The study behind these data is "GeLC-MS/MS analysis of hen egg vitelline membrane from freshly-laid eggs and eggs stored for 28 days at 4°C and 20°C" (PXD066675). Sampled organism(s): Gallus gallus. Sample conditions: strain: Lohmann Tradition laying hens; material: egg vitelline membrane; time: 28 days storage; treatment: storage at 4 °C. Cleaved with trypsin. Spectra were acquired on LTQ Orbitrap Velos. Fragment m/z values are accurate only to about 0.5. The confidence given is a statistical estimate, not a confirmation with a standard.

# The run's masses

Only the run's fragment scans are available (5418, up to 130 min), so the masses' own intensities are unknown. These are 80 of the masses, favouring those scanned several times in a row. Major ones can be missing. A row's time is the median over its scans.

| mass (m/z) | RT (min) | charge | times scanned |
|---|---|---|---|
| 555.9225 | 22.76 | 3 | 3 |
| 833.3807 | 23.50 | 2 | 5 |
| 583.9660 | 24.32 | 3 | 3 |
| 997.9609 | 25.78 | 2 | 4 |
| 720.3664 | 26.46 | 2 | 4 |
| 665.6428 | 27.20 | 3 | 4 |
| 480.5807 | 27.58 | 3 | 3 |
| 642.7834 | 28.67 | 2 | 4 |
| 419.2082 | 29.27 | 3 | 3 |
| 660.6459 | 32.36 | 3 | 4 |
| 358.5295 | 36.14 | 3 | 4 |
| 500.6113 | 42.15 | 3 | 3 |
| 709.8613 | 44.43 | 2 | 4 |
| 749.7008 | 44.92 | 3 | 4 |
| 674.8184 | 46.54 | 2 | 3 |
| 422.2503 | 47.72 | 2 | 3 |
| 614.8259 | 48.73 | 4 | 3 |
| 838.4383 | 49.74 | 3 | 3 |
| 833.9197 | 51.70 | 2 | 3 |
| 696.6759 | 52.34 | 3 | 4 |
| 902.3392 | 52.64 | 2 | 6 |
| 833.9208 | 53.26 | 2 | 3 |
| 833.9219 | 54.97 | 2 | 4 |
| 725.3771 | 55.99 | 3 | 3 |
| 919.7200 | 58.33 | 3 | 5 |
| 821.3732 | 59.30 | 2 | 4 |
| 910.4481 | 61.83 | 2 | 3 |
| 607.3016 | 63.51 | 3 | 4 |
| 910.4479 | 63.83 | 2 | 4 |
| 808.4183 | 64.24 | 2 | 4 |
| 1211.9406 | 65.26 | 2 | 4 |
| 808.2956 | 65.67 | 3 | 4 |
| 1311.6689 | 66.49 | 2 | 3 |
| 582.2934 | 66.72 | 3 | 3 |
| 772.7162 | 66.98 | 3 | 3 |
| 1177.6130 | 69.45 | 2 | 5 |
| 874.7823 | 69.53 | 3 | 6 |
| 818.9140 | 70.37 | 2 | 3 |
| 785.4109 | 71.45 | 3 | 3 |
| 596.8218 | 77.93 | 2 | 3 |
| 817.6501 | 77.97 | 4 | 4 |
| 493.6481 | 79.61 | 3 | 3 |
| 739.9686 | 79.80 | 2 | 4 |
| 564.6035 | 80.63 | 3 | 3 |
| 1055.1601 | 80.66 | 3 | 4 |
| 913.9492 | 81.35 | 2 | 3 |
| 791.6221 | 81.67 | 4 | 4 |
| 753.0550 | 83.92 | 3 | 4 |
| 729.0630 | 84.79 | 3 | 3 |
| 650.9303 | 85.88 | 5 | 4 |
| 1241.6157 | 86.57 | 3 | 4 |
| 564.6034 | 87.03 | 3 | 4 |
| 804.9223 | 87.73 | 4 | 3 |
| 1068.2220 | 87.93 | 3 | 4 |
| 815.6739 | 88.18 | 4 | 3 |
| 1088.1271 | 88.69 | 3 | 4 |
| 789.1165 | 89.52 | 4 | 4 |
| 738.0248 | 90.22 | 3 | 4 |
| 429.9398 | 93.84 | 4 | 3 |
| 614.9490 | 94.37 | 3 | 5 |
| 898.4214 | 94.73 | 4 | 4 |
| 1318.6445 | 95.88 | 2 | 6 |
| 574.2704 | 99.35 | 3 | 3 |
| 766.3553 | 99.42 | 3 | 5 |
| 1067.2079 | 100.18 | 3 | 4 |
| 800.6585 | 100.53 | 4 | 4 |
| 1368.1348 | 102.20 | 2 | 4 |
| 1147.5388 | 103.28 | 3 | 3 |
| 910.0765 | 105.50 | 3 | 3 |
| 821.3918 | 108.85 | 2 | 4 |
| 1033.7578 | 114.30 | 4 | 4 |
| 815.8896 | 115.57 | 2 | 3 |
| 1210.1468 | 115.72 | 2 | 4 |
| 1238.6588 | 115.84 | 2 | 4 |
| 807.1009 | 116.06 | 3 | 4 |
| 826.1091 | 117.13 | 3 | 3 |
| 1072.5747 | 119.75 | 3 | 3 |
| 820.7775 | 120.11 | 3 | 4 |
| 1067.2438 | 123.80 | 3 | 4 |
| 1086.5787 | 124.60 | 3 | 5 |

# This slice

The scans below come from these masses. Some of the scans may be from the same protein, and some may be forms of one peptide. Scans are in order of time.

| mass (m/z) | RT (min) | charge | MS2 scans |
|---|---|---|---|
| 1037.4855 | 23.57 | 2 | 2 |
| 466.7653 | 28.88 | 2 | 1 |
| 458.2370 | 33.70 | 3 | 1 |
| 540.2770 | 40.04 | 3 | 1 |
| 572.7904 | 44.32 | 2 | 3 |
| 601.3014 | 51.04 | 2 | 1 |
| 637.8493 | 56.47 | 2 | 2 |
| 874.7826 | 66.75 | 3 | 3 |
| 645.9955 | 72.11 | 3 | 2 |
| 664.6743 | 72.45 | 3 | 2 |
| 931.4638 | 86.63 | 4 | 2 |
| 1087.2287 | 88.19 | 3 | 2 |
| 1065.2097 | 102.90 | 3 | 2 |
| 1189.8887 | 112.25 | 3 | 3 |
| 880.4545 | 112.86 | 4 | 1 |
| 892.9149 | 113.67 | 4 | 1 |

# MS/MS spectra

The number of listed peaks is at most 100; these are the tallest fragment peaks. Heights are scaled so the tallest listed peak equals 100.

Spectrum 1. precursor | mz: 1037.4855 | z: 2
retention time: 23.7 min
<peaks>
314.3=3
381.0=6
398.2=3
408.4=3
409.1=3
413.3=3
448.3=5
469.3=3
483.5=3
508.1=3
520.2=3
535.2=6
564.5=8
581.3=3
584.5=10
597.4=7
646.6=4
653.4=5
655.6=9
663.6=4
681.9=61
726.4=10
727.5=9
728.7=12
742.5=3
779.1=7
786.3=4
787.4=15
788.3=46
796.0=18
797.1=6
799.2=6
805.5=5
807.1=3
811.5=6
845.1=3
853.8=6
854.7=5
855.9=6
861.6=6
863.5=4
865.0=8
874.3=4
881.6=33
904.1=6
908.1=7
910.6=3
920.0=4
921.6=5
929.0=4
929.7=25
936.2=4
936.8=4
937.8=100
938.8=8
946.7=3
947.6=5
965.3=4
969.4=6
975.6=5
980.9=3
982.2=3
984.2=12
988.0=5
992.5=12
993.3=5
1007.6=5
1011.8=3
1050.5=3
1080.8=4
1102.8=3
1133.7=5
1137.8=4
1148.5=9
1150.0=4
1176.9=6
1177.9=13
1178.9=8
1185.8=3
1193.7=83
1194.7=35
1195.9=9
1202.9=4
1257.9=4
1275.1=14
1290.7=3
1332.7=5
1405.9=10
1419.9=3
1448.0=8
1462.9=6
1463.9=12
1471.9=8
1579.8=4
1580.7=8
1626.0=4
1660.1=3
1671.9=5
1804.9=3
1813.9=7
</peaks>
Likeliest peptide: VTPADQGPDPQNKAC(+57.02)SFNK (99%)
Source protein: Zona pellucida sperm-binding protein 3 (ZP3, P79762)
Ion assignments: y17(2+) (937.8), y10 (1193.7), y10 M+1 (1194.7), b9 (881.6), y14(2+) (796.0), y6 (726.4), a6 (584.5), y12 (1405.9), y5 (655.6), b17 (1813.9), y13 (1462.9), b15 (1579.8), b9-18 (863.5), b12-18 (1202.9), b14 (1419.9), y11-18 (1290.7), y3 (408.4)

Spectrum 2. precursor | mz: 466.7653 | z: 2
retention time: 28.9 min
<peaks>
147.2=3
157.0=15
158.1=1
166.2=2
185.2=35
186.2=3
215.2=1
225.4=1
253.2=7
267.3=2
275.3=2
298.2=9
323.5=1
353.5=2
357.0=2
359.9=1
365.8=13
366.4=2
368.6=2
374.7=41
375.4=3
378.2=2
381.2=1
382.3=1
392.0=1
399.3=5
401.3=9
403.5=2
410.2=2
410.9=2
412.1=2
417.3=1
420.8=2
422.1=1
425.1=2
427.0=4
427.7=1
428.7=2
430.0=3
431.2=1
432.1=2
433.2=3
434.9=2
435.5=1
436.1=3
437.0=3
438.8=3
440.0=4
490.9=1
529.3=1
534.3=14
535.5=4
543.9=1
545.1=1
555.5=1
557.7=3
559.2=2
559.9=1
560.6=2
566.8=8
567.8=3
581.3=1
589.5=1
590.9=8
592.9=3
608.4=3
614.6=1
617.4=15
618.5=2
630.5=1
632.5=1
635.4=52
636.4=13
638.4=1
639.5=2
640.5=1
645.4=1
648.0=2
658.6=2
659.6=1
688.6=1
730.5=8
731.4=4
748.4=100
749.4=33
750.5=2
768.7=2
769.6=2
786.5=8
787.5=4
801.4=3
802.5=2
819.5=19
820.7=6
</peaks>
Likeliest peptide: IALTC(+57.02)VQK (99%)
Source protein: a variant or close relative of Ovotransferrin (P02789)
Ion assignments: y6 (748.4), y5 (635.4), y6(2+) (374.7), b2 (185.2), y6 M+1 (749.4), y7 (819.5), y5-18 (617.4), y4 (534.3), y6-18(2+) (365.8), y5 M+1 (636.4), b3 (298.2), y7-18(2+) (401.3), y6-18 (730.5), b7 (786.5), y7 M+1 (820.7), b4 (399.3), b7 M+1 (787.5), y7-18 (801.4), y1 (147.2), y2 (275.3), y5-18 M+1 (618.5), y7-18 M+1 (802.5)

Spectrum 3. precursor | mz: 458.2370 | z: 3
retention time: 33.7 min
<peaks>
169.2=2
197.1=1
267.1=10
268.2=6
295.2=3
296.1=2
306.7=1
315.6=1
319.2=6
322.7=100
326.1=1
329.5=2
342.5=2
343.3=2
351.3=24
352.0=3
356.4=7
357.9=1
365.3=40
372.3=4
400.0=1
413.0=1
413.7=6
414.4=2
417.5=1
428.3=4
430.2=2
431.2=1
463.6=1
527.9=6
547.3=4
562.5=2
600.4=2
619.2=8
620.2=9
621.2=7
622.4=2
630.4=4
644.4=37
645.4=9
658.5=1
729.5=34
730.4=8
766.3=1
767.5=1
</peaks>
Likeliest peptide: ARN(+0.98)TWVPVEGSR (95%)
Source protein: Zona pellucida sperm-binding protein 3 (ZP3, P79762)
Ion assignments: y6(2+) (322.7), b6(2+) (365.3), y6 (644.4), b6 (729.5), y6 M+1 (645.4), b6 M+1 (730.4), b6-18(2+) (356.4), b9(2+) (527.9), y3 (319.2), b7(2+) (413.7), y5 (547.3), b5 (630.4), y7(2+) (372.3)

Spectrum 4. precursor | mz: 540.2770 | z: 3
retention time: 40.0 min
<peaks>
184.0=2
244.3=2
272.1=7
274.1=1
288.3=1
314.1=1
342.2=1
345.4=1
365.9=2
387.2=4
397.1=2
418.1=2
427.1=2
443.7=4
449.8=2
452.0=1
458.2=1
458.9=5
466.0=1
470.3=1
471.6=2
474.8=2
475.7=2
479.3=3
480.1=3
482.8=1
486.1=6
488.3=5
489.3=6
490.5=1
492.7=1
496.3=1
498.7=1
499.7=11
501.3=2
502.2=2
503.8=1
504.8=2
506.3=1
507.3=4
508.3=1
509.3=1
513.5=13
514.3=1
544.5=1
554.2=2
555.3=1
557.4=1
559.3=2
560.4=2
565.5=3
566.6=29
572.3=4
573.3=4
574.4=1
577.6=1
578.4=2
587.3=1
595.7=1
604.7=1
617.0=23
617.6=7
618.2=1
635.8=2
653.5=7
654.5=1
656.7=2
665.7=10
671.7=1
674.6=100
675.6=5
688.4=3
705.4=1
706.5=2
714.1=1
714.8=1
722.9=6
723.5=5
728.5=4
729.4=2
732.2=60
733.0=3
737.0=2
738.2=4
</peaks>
Likeliest peptide: (+57.02)-VDDTSSAFITPRPR (85%)
Source protein: Zona pellucida sperm-binding protein 3 (ZP3, P79762)
Ion assignments: y12(2+) or b12(2+) (674.6), y13(2+) (732.2), y10(2+) (566.6), y11(2+) (617.0), b3 (387.2), y4-18 (507.3), y8(2+) (479.3), y4-18 M+1 (508.3)

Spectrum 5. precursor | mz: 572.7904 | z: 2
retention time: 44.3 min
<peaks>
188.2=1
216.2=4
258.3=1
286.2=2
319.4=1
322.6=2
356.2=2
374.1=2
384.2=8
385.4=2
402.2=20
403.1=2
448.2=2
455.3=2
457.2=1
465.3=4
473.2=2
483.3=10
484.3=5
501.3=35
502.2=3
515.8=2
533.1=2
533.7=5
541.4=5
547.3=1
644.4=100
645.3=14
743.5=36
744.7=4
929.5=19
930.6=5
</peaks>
Relative to scan 3, this peptide measures about 228.12 Da lighter. The peaks in common include scan 3's y6. Shifted by that mass: that scan's b5 to 402.2 (b3 here), b6 to 501.3 (b4 here).
Likeliest peptide: NTWVPVEGSR (99%)
Source protein: Zona pellucida sperm-binding protein 3 (ZP3, P79762)
Ion assignments: y6 (644.4), y7 (743.5), b4 (501.3), b3 (402.2), y8 (929.5), y6 M+1 (645.3), b4-18 (483.3), b3-18 (384.2), y8 M+1 (930.6), b2 (216.2), y7 M+1 (744.7), y8(2+) (465.3), b4 M+1 (502.2), a3 (374.1), a4 (473.2), y4 (448.2), b3-18 M+1 (385.4), b3 M+1 (403.1)

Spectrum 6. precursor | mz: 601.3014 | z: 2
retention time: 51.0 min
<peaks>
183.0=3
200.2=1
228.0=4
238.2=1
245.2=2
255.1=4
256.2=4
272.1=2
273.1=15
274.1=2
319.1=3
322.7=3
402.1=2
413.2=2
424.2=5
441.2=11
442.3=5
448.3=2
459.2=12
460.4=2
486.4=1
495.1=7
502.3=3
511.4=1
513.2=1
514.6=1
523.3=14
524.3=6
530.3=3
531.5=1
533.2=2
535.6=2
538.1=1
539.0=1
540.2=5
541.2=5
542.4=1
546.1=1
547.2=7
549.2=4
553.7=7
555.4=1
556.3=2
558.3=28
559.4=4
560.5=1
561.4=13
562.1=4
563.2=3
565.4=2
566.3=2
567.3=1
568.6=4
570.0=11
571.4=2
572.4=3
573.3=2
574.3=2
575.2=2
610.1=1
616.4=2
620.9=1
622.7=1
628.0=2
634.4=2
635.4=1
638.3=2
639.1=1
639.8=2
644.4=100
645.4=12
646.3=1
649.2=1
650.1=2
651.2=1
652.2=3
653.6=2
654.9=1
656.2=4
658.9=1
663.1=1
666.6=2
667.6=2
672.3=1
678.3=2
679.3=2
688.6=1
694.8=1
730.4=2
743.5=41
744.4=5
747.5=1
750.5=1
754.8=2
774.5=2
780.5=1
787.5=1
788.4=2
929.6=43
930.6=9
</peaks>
Compared with scan 5, this peptide measures about 57.02 Da heavier. Shared peaks include scan 5's y6, y7 and y8. Moved by the same mass: scan 5's b2 to 273.1, b3 to 459.2, b4 to 558.3.
Likeliest peptide: (+57.02)-NTWVPVEGSR (65%)
Source protein: Zona pellucida sperm-binding protein 3 (ZP3, P79762), if the peptide is right
Ion assignments: y6 (644.4), y8 (929.6), y7 (743.5), b4 (558.3), b2 (273.1), y6 M+1 (645.4), b3 (459.2), b3-18 (441.2), y8 M+1 (930.6), y5 (547.2), b4-17 (541.2), b4-18 (540.2), y7 M+1 (744.4), b2-18 (255.1), b4 M+1 (559.4), y6(2+) (322.7), y3 (319.1), b3 M+1 (460.4), b4-17 M+1 (542.4)

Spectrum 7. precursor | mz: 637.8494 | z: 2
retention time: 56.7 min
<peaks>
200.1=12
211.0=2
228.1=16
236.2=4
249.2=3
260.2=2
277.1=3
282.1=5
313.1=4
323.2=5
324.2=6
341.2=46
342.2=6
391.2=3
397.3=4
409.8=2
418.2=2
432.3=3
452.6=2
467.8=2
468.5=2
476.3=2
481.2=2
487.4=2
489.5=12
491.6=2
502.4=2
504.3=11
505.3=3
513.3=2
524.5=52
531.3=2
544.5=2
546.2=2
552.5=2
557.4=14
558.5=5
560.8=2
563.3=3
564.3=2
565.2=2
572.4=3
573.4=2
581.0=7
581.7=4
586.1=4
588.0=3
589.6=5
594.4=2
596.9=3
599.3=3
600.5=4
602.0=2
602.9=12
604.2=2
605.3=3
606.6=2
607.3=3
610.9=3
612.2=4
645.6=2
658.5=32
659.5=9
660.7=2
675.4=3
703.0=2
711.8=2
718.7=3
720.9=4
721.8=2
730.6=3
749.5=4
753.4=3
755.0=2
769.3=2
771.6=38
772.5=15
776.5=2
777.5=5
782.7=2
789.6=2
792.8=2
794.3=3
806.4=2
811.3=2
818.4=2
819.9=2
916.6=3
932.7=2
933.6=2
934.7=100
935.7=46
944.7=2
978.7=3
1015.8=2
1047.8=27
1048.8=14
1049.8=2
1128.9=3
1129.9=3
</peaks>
Likeliest peptide: NLIYITC(+57.02)HLK (99%)
Source protein: Zona pellucida sperm-binding protein 3 (ZP3, P79762)
Ion assignments: y7 (934.7), y8(2+) (524.5), b3 (341.2), y7 M+1 (935.7), y6 (771.6), y5 (658.5), y8 (1047.8), b2 (228.1), y6 M+1 (772.5), y4 (557.4), y8 M+1 (1048.8), a2 (200.1), b4 (504.3), y5 M+1 (659.5), b3-17 (324.2), b3-18 (323.2), y4 M+1 (558.5), b5-17 (600.5), y3 (397.3), b9 (1128.9), y7-18 (916.6), b4 M+1 (505.3), y6-18 (753.4), b9 M+1 (1129.9), b8 (1015.8), b4-17 (487.4)

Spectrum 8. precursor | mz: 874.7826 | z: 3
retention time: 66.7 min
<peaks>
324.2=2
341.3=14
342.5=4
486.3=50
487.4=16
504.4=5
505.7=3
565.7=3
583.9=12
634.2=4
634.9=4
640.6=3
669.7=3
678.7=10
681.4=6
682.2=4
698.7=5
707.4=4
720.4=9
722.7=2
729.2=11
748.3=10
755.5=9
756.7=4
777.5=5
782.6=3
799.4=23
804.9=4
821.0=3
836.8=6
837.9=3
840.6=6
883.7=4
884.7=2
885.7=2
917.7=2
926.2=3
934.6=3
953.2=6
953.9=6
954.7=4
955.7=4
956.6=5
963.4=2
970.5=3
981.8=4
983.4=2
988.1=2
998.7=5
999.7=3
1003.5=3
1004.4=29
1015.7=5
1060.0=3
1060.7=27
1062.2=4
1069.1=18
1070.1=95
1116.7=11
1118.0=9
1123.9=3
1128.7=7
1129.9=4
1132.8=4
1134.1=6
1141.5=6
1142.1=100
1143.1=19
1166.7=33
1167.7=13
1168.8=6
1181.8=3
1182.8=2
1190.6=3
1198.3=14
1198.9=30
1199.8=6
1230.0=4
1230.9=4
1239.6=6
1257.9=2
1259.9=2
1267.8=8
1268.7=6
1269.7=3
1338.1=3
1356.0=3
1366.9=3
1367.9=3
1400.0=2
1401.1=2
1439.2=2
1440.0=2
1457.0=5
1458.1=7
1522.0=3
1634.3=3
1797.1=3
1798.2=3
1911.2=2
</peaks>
Compared with scan 7, the neutral mass is about 1347.64 Da heavier. Recurring here: scan 7's b3, b4, b8 and b9. Moved by the same mass, divided by the ion's charge: that scan's y8(2+) to 1198.3 (y21(2+) here).
Likeliest peptide: NLIYITC(+57.02)HLKVTPADQGPDPQNK (99%)
Source protein: Zona pellucida sperm-binding protein 3 (ZP3, P79762)
Ion assignments: y4 (486.3), y11 (1166.7), y21(3+) (799.4), b19(2+) (1069.1), y4 M+1 (487.4), y21(2+) (1198.3), b3 (341.3), y11 M+1 (1167.7), y11(2+) (583.9), b12(2+) (729.2), b11(2+) (678.7), y14(2+) (748.3), y7 (755.5), y12 (1267.8), b9 (1128.7), y17(2+) (953.2), y12 M+1 (1268.7), y6-17 (681.4), b8 (1015.7), b4 (504.4), b13(2+) (777.5), b12 (1457.0), b9 M+1 (1129.9), y8 (883.7), b16(2+) (934.6), b11 (1356.0), y13 (1366.9), b21(2+) (1181.8), b3-17 (324.2), y8 M+1 (884.7)

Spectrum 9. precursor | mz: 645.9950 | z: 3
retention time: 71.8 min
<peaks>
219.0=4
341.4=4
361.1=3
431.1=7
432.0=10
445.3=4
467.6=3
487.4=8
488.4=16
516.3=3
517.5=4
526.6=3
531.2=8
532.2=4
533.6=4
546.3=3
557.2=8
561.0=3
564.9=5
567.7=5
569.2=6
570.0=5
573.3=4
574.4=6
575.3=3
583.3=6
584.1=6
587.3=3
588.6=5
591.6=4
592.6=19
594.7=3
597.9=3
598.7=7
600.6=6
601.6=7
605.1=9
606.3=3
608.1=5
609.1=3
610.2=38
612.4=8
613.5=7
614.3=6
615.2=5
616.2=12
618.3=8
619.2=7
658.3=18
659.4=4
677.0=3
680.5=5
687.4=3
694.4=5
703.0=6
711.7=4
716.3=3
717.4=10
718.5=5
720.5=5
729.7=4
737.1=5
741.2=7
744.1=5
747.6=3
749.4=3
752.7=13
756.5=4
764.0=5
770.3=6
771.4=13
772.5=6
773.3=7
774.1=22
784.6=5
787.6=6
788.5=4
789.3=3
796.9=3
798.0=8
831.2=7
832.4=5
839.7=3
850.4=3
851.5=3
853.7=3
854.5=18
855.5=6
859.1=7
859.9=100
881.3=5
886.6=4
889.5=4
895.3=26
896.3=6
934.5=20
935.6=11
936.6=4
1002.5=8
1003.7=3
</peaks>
Relative to scan 7, this peptide measures about 661.28 Da heavier. The peaks in common include that scan's y4, y5, y6 and y7. Moved by the same mass: scan 7's b2 to 889.5 (b8 here), b3 to 1002.5 (b9 here).
Likeliest peptide: FAGDDRNLIYITC(+57.02)HLK (55%) / FAGDNRN(+0.98)LIYITC(+57.02)HLK (20%) / FAGDN(+0.98)RNLIYITC(+57.02)HLK (10%)
Source protein: Zona pellucida sperm-binding protein 3 (ZP3, P79762) (or a close relative), if the peptide is right
Ion assignments (first sequence): y14(2+) (859.9), b15(2+) or y15(2+) (895.3), y7 (934.5), y5 (658.3), y6 (771.4), y7 M+1 (935.6), y4 (557.2), b9 (1002.5), y6 M+1 (772.5), y5 M+1 (659.4), b8 (889.5), b2 (219.0), b9 M+1 (1003.7)

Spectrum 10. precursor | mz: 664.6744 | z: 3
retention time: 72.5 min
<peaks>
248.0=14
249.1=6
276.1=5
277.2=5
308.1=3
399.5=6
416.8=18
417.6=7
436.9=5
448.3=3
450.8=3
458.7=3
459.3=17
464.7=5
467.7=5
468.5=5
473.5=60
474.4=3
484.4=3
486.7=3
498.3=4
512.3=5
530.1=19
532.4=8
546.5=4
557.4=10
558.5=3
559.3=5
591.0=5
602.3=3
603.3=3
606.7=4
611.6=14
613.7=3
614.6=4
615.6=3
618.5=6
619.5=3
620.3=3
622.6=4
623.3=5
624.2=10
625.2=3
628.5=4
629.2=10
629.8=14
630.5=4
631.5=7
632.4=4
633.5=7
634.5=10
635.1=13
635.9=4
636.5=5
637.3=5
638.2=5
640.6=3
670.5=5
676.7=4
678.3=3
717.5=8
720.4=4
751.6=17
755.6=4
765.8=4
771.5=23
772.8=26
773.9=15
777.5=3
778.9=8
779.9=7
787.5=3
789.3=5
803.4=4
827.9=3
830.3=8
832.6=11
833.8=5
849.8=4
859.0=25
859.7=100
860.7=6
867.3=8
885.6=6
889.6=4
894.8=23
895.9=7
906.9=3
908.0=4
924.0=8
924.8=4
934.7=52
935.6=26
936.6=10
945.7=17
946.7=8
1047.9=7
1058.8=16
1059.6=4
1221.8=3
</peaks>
Relative to scan 7, the neutral mass is about 717.32 Da heavier. Shared peaks include scan 7's y4, y6 and y7. Shifted by that mass: that scan's b2 to 945.7 (b8 here), b3 to 1058.8 (b9 here), b4 to 1221.8 (b10 here).
Likeliest peptide: (+57.02)-FAGDNRNLIYITC(+57.02)HLK (85%)
Source protein: Zona pellucida sperm-binding protein 3 (ZP3, P79762)
Ion assignments: b8(2+) (473.5), y7 (934.7), y7 M+1 (935.6), y14(2+) (859.0), y15(2+) (894.8), y6 (771.5), b9(2+) (530.1), b7(2+) (416.8), b8 (945.7), b9 (1058.8), b10(2+) (611.6), b7 (832.6), y10-18(2+) (629.2), y4 (557.4), b8 M+1 (946.7), b9 M+1 (1059.6), y4 M+1 (558.5), b4 (448.3), b10 (1221.8)

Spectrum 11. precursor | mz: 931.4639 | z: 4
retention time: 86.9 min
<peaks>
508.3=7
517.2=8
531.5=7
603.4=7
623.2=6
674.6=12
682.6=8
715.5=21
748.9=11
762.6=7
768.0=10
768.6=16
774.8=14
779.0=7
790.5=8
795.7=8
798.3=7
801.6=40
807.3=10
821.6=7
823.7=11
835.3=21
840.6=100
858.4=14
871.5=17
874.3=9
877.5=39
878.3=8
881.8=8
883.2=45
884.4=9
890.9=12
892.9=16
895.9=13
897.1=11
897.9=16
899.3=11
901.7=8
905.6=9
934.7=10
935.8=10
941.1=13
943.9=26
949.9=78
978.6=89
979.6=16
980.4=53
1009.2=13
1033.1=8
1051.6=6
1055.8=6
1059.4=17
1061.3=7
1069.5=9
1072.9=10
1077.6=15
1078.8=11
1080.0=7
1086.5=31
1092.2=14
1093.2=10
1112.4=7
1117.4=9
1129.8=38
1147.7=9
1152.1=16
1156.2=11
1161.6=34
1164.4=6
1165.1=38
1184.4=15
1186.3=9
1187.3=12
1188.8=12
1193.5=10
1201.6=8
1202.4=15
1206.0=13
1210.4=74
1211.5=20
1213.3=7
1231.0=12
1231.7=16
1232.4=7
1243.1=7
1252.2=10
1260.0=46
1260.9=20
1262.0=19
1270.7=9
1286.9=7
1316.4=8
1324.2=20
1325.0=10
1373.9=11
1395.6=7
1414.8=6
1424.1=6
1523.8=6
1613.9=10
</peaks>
Likeliest peptide: HSSLNAAHNTVTFAAGLH(+57.02)EC(+57.02)GSVVQVTPDTLIYR (20%) / (+57.02)-HSSLNAAHNTVTFAAGLHEC(+57.02)GSVVQVTPDTLIYR (5%) / HSSLNAAH(+57.02)NTVTFAAGLHEC(+57.02)GSVVQVTPDTLIYR (5%) / H(+57.02)SSLNAAHNTVTFAAGLHEC(+57.02)GSVVQVTPDTLIYR (5%)
The peaks do not settle the modification site.
Source protein: Zona pellucida sperm-binding protein 3 (ZP3, P79762), if the peptide is right
Ion assignments (first sequence): y8 (978.6), b27(3+) (949.9), b23(2+) (1210.4), b24(2+) (1260.0), b25(3+) (883.2), y7 (877.5), b18(2+) (943.9), y8 M+1 (979.6), y9 (1077.6), y9 M+1 (1078.8), y18(2+) (1072.9), b23(3+) (807.3), b21(2+) (1117.4), b10(2+) (517.2), y7 M+1 (878.3), y10(2+) (603.4), b27-18(2+) (1414.8)

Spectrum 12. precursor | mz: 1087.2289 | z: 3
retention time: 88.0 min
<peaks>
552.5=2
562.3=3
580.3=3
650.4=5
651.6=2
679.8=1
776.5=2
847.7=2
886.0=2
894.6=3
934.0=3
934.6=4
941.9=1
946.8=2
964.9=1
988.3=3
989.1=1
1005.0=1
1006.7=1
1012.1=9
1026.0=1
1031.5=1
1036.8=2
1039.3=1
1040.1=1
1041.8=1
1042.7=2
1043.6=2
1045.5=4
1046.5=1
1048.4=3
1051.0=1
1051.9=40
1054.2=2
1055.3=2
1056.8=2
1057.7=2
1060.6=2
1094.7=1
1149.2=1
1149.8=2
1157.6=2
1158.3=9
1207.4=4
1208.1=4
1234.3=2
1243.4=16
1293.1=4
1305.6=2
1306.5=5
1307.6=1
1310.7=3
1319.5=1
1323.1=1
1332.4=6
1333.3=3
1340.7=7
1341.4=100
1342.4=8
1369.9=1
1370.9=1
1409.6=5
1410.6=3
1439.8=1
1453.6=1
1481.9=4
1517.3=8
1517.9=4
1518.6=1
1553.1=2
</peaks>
Likeliest peptide: (+57.02)-AVAGSHPVAVQC(+57.02)QEAQLVVTVHRDLFGTGR (30%) / AVAGSH(+57.02)PVAVQC(+57.02)QEAQLVVTVHRDLFGTGR (5%)
The peaks do not settle the modification site.
Source protein: Zona pellucida sperm-binding protein 3 (ZP3, P79762), if the peptide is right
Ion assignments (first sequence): b20(2+) (1051.9), y28(2+) (1517.3), y6 (650.4), y21(2+) (1207.4), b6-18 (562.3), b6 (580.3), y6 M+1 (651.6)

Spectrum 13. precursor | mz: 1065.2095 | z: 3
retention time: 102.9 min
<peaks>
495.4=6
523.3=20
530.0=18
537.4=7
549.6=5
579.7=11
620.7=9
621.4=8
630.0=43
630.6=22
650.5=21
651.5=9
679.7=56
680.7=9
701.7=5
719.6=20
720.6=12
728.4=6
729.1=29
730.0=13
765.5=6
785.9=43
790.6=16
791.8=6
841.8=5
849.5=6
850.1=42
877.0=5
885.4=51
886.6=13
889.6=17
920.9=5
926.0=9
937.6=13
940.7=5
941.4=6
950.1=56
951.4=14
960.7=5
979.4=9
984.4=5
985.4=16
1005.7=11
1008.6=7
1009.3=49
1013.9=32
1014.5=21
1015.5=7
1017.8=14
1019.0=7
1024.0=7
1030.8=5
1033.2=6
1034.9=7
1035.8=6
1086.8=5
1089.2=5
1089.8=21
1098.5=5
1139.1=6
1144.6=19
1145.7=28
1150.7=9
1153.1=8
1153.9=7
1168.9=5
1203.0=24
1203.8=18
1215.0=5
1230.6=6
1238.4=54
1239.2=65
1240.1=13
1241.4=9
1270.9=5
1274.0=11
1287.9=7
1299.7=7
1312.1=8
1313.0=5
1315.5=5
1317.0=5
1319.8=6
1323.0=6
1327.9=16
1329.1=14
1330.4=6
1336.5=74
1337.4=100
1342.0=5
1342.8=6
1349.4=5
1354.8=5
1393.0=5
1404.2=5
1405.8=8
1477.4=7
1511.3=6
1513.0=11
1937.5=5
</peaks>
Likeliest peptide: AVAGSHPVAVQC(+47.98)QEAQLVVTVHRDLFGTGR (90%)
Source protein: Zona pellucida sperm-binding protein 3 (ZP3, P79762)
Ion assignments: y24(2+) (1336.5), y12(2+) (679.7), y22(2+) (1238.4), y16(2+) (885.4), y14(2+) (785.9), y11(2+) (630.0), y18(2+) (1013.9), y13(2+) (729.1), y21(2+) (1203.0), y6 (650.5), b6 (523.3), b8 (719.6), y9(2+) (530.0), b10 (889.6), b9 (790.6), b11 (1017.8), y10(2+) (579.7), b12-18 (1150.7), y6 M+1 (651.5), y20(2+) (1153.1), y5 (537.4), y23(2+) (1287.9), b9 M+1 (791.8), y7 (765.5), y19(2+) (1089.2), b12 (1168.9)

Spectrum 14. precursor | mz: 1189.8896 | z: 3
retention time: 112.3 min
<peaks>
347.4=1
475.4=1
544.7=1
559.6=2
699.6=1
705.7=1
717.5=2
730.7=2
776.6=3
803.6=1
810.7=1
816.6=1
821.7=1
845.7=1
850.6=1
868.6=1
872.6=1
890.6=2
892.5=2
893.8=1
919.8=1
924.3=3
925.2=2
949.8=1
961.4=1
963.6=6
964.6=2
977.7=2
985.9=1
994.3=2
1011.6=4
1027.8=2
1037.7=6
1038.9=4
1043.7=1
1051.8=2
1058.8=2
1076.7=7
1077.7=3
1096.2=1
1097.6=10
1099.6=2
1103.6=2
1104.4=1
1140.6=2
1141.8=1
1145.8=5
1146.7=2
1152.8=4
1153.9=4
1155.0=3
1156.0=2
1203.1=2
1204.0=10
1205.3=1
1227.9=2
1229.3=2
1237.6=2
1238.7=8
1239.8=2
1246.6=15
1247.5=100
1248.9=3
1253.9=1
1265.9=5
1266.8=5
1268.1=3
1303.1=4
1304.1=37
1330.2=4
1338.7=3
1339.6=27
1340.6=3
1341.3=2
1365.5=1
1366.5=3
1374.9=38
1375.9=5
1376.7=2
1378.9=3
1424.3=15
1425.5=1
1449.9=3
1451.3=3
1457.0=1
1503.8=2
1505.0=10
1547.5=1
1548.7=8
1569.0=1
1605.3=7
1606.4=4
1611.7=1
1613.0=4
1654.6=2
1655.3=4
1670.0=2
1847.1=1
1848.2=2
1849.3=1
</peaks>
Likeliest peptide: LFVDSC(+57.02)VAALSPDGDSSPHYAIIDFNGC(+57.02)LVDGR (99%)
Source protein: Zona pellucida sperm-binding protein 3 (ZP3, P79762)
Ion assignments: b25(2+) (1339.6), y23(2+) (1246.6), b10 (1076.7), y9 (1037.7), b9 (963.6), b13 (1375.9), y11 (1265.9), y14 (1613.0), y10 (1152.8), y10 M+1 (1153.9), y9 M+1 (1038.9), y7 (776.6), y12 (1378.9), y13 (1449.9), b10 M+1 (1077.7), y25(2+) (1338.7), y16(2+) (924.3), b8 (892.5), b9 M+1 (964.6), y28(2+) (1503.8), b13 M+1 (1376.7), y16 (1847.1)

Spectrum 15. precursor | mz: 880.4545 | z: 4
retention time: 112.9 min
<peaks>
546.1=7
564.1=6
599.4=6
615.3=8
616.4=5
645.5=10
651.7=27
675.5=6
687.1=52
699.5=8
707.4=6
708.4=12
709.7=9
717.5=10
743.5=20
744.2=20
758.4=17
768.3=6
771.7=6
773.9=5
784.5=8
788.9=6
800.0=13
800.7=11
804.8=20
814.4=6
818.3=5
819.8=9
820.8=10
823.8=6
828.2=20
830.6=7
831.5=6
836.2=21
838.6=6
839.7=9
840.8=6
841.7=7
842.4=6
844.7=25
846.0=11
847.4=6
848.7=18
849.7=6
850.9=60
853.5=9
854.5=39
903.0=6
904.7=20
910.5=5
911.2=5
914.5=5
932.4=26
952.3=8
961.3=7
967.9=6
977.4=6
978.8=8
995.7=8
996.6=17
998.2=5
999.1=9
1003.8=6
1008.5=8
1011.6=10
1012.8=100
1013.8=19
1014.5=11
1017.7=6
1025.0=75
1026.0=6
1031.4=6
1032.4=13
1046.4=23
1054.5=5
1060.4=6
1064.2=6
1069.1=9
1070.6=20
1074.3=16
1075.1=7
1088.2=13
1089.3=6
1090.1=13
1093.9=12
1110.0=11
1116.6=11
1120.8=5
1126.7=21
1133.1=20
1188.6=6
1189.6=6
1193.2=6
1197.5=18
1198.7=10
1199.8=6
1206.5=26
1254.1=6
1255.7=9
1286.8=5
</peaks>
Likeliest peptide: AAVAASDLNSLLESEGQYTLLAPTNEAFEKIPR (99%)
Source protein: Transforming growth factor-beta-induced protein ig-h3 (O42390)
Ion assignments: y18(2+) (1025.0), y15(2+) (850.9), y12(2+) (687.1), b12 (1126.7), y13(2+) (743.5), b21(2+) (1074.3), b13 (1255.7), y26(3+) (978.8)

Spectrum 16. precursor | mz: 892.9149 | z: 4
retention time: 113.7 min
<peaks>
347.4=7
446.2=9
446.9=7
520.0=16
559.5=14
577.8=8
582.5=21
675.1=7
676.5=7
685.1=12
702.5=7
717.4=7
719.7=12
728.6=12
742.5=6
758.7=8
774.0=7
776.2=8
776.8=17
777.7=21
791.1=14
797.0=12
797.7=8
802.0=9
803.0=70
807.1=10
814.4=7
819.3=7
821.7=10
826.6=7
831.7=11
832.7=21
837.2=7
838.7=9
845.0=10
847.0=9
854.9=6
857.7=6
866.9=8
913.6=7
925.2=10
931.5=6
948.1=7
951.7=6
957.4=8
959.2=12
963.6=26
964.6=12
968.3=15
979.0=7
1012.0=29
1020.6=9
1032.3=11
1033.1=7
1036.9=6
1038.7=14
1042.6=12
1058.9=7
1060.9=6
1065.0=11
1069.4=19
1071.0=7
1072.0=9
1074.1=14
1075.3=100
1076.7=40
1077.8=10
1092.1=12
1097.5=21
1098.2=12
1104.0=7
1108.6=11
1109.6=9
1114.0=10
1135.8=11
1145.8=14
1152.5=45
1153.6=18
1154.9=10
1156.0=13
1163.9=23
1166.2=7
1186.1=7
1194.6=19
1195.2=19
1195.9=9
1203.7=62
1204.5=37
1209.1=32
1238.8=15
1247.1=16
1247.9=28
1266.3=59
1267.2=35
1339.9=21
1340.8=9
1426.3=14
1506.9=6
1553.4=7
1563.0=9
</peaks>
Relative to scan 14, the neutral mass is about 0.98 Da heavier. Recurring here: scan 14's b9, b10 and y23(2+).
Likeliest peptide: LFVDSC(+57.02)VAALSPDGDSSPHYAIIDFN(+0.98)GC(+57.02)LVDGR (75%)
Source protein: Zona pellucida sperm-binding protein 3 (ZP3, P79762), if the peptide is right
Ion assignments: y22(3+) (803.0), y22(2+) (1203.7), b24(2+) (1266.3), b22(2+) (1152.5), b10 (1076.7), b9 (963.6), b11 (1163.9), y20(2+) (1097.5), y19(2+) (1069.4), y23(2+) (1247.1), y9(2+) (520.0), y17(2+) (968.3), y5 (559.5), b11-18 (1145.8), y9 (1038.7), y6 (719.7), b9 M+1 (964.6), b10 M+1 (1077.8), y4 (446.2), y9-18 (1020.6), y3 (347.4), y6-17 (702.5), b29-18(2+) (1553.4)

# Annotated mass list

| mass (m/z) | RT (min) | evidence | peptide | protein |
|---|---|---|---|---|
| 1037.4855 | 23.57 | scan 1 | VTPADQGPDPQNKAC(+57.02)SFNK | ZP3 |
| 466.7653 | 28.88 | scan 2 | IALTC(+57.02)VQK | a variant or close relative of Ovotransferrin (P02789) |
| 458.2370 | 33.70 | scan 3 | ARN(+0.98)TWVPVEGSR | ZP3 |
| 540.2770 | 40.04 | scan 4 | (+57.02)-VDDTSSAFITPRPR | ZP3 |
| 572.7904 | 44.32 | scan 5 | NTWVPVEGSR | ZP3 |
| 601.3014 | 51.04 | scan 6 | (+57.02)-NTWVPVEGSR (uncertain) | ZP3, if the peptide is right |
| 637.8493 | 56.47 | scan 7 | NLIYITC(+57.02)HLK | ZP3 |
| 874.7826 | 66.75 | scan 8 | NLIYITC(+57.02)HLKVTPADQGPDPQNK | ZP3 |
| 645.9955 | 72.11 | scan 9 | FAGDDRNLIYITC(+57.02)HLK (uncertain) | ZP3 (or a close relative), if the peptide is right |
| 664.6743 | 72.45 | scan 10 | (+57.02)-FAGDNRNLIYITC(+57.02)HLK | ZP3 |
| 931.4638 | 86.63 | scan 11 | HSSLNAAHNTVTFAAGLH(+57.02)EC(+57.02)GSVVQVTPDTLIYR (only a guess) | ZP3, if the peptide is right |
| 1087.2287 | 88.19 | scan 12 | (+57.02)-AVAGSHPVAVQC(+57.02)QEAQLVVTVHRDLFGTGR (only a guess) | ZP3, if the peptide is right |
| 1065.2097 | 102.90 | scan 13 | AVAGSHPVAVQC(+47.98)QEAQLVVTVHRDLFGTGR | ZP3 |
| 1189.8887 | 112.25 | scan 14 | LFVDSC(+57.02)VAALSPDGDSSPHYAIIDFNGC(+57.02)LVDGR | ZP3 |
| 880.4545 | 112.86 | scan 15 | AAVAASDLNSLLESEGQYTLLAPTNEAFEKIPR | Transforming growth factor-beta-induced protein ig-h3 (O42390) |
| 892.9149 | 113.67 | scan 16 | LFVDSC(+57.02)VAALSPDGDSSPHYAIIDFN(+0.98)GC(+57.02)LVDGR (uncertain) | ZP3, if the peptide is right |

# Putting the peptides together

- Scans 1, 3, 4, 5, 7, 8, 10, 13 and 14: 9 peptides of Zona pellucida sperm-binding protein 3 (ZP3, P79762). These scans cover residues 47-76, 224-270 and 283-329 of its 437 residues. Scans 6, 9, 11, 12 and 16 may belong here too.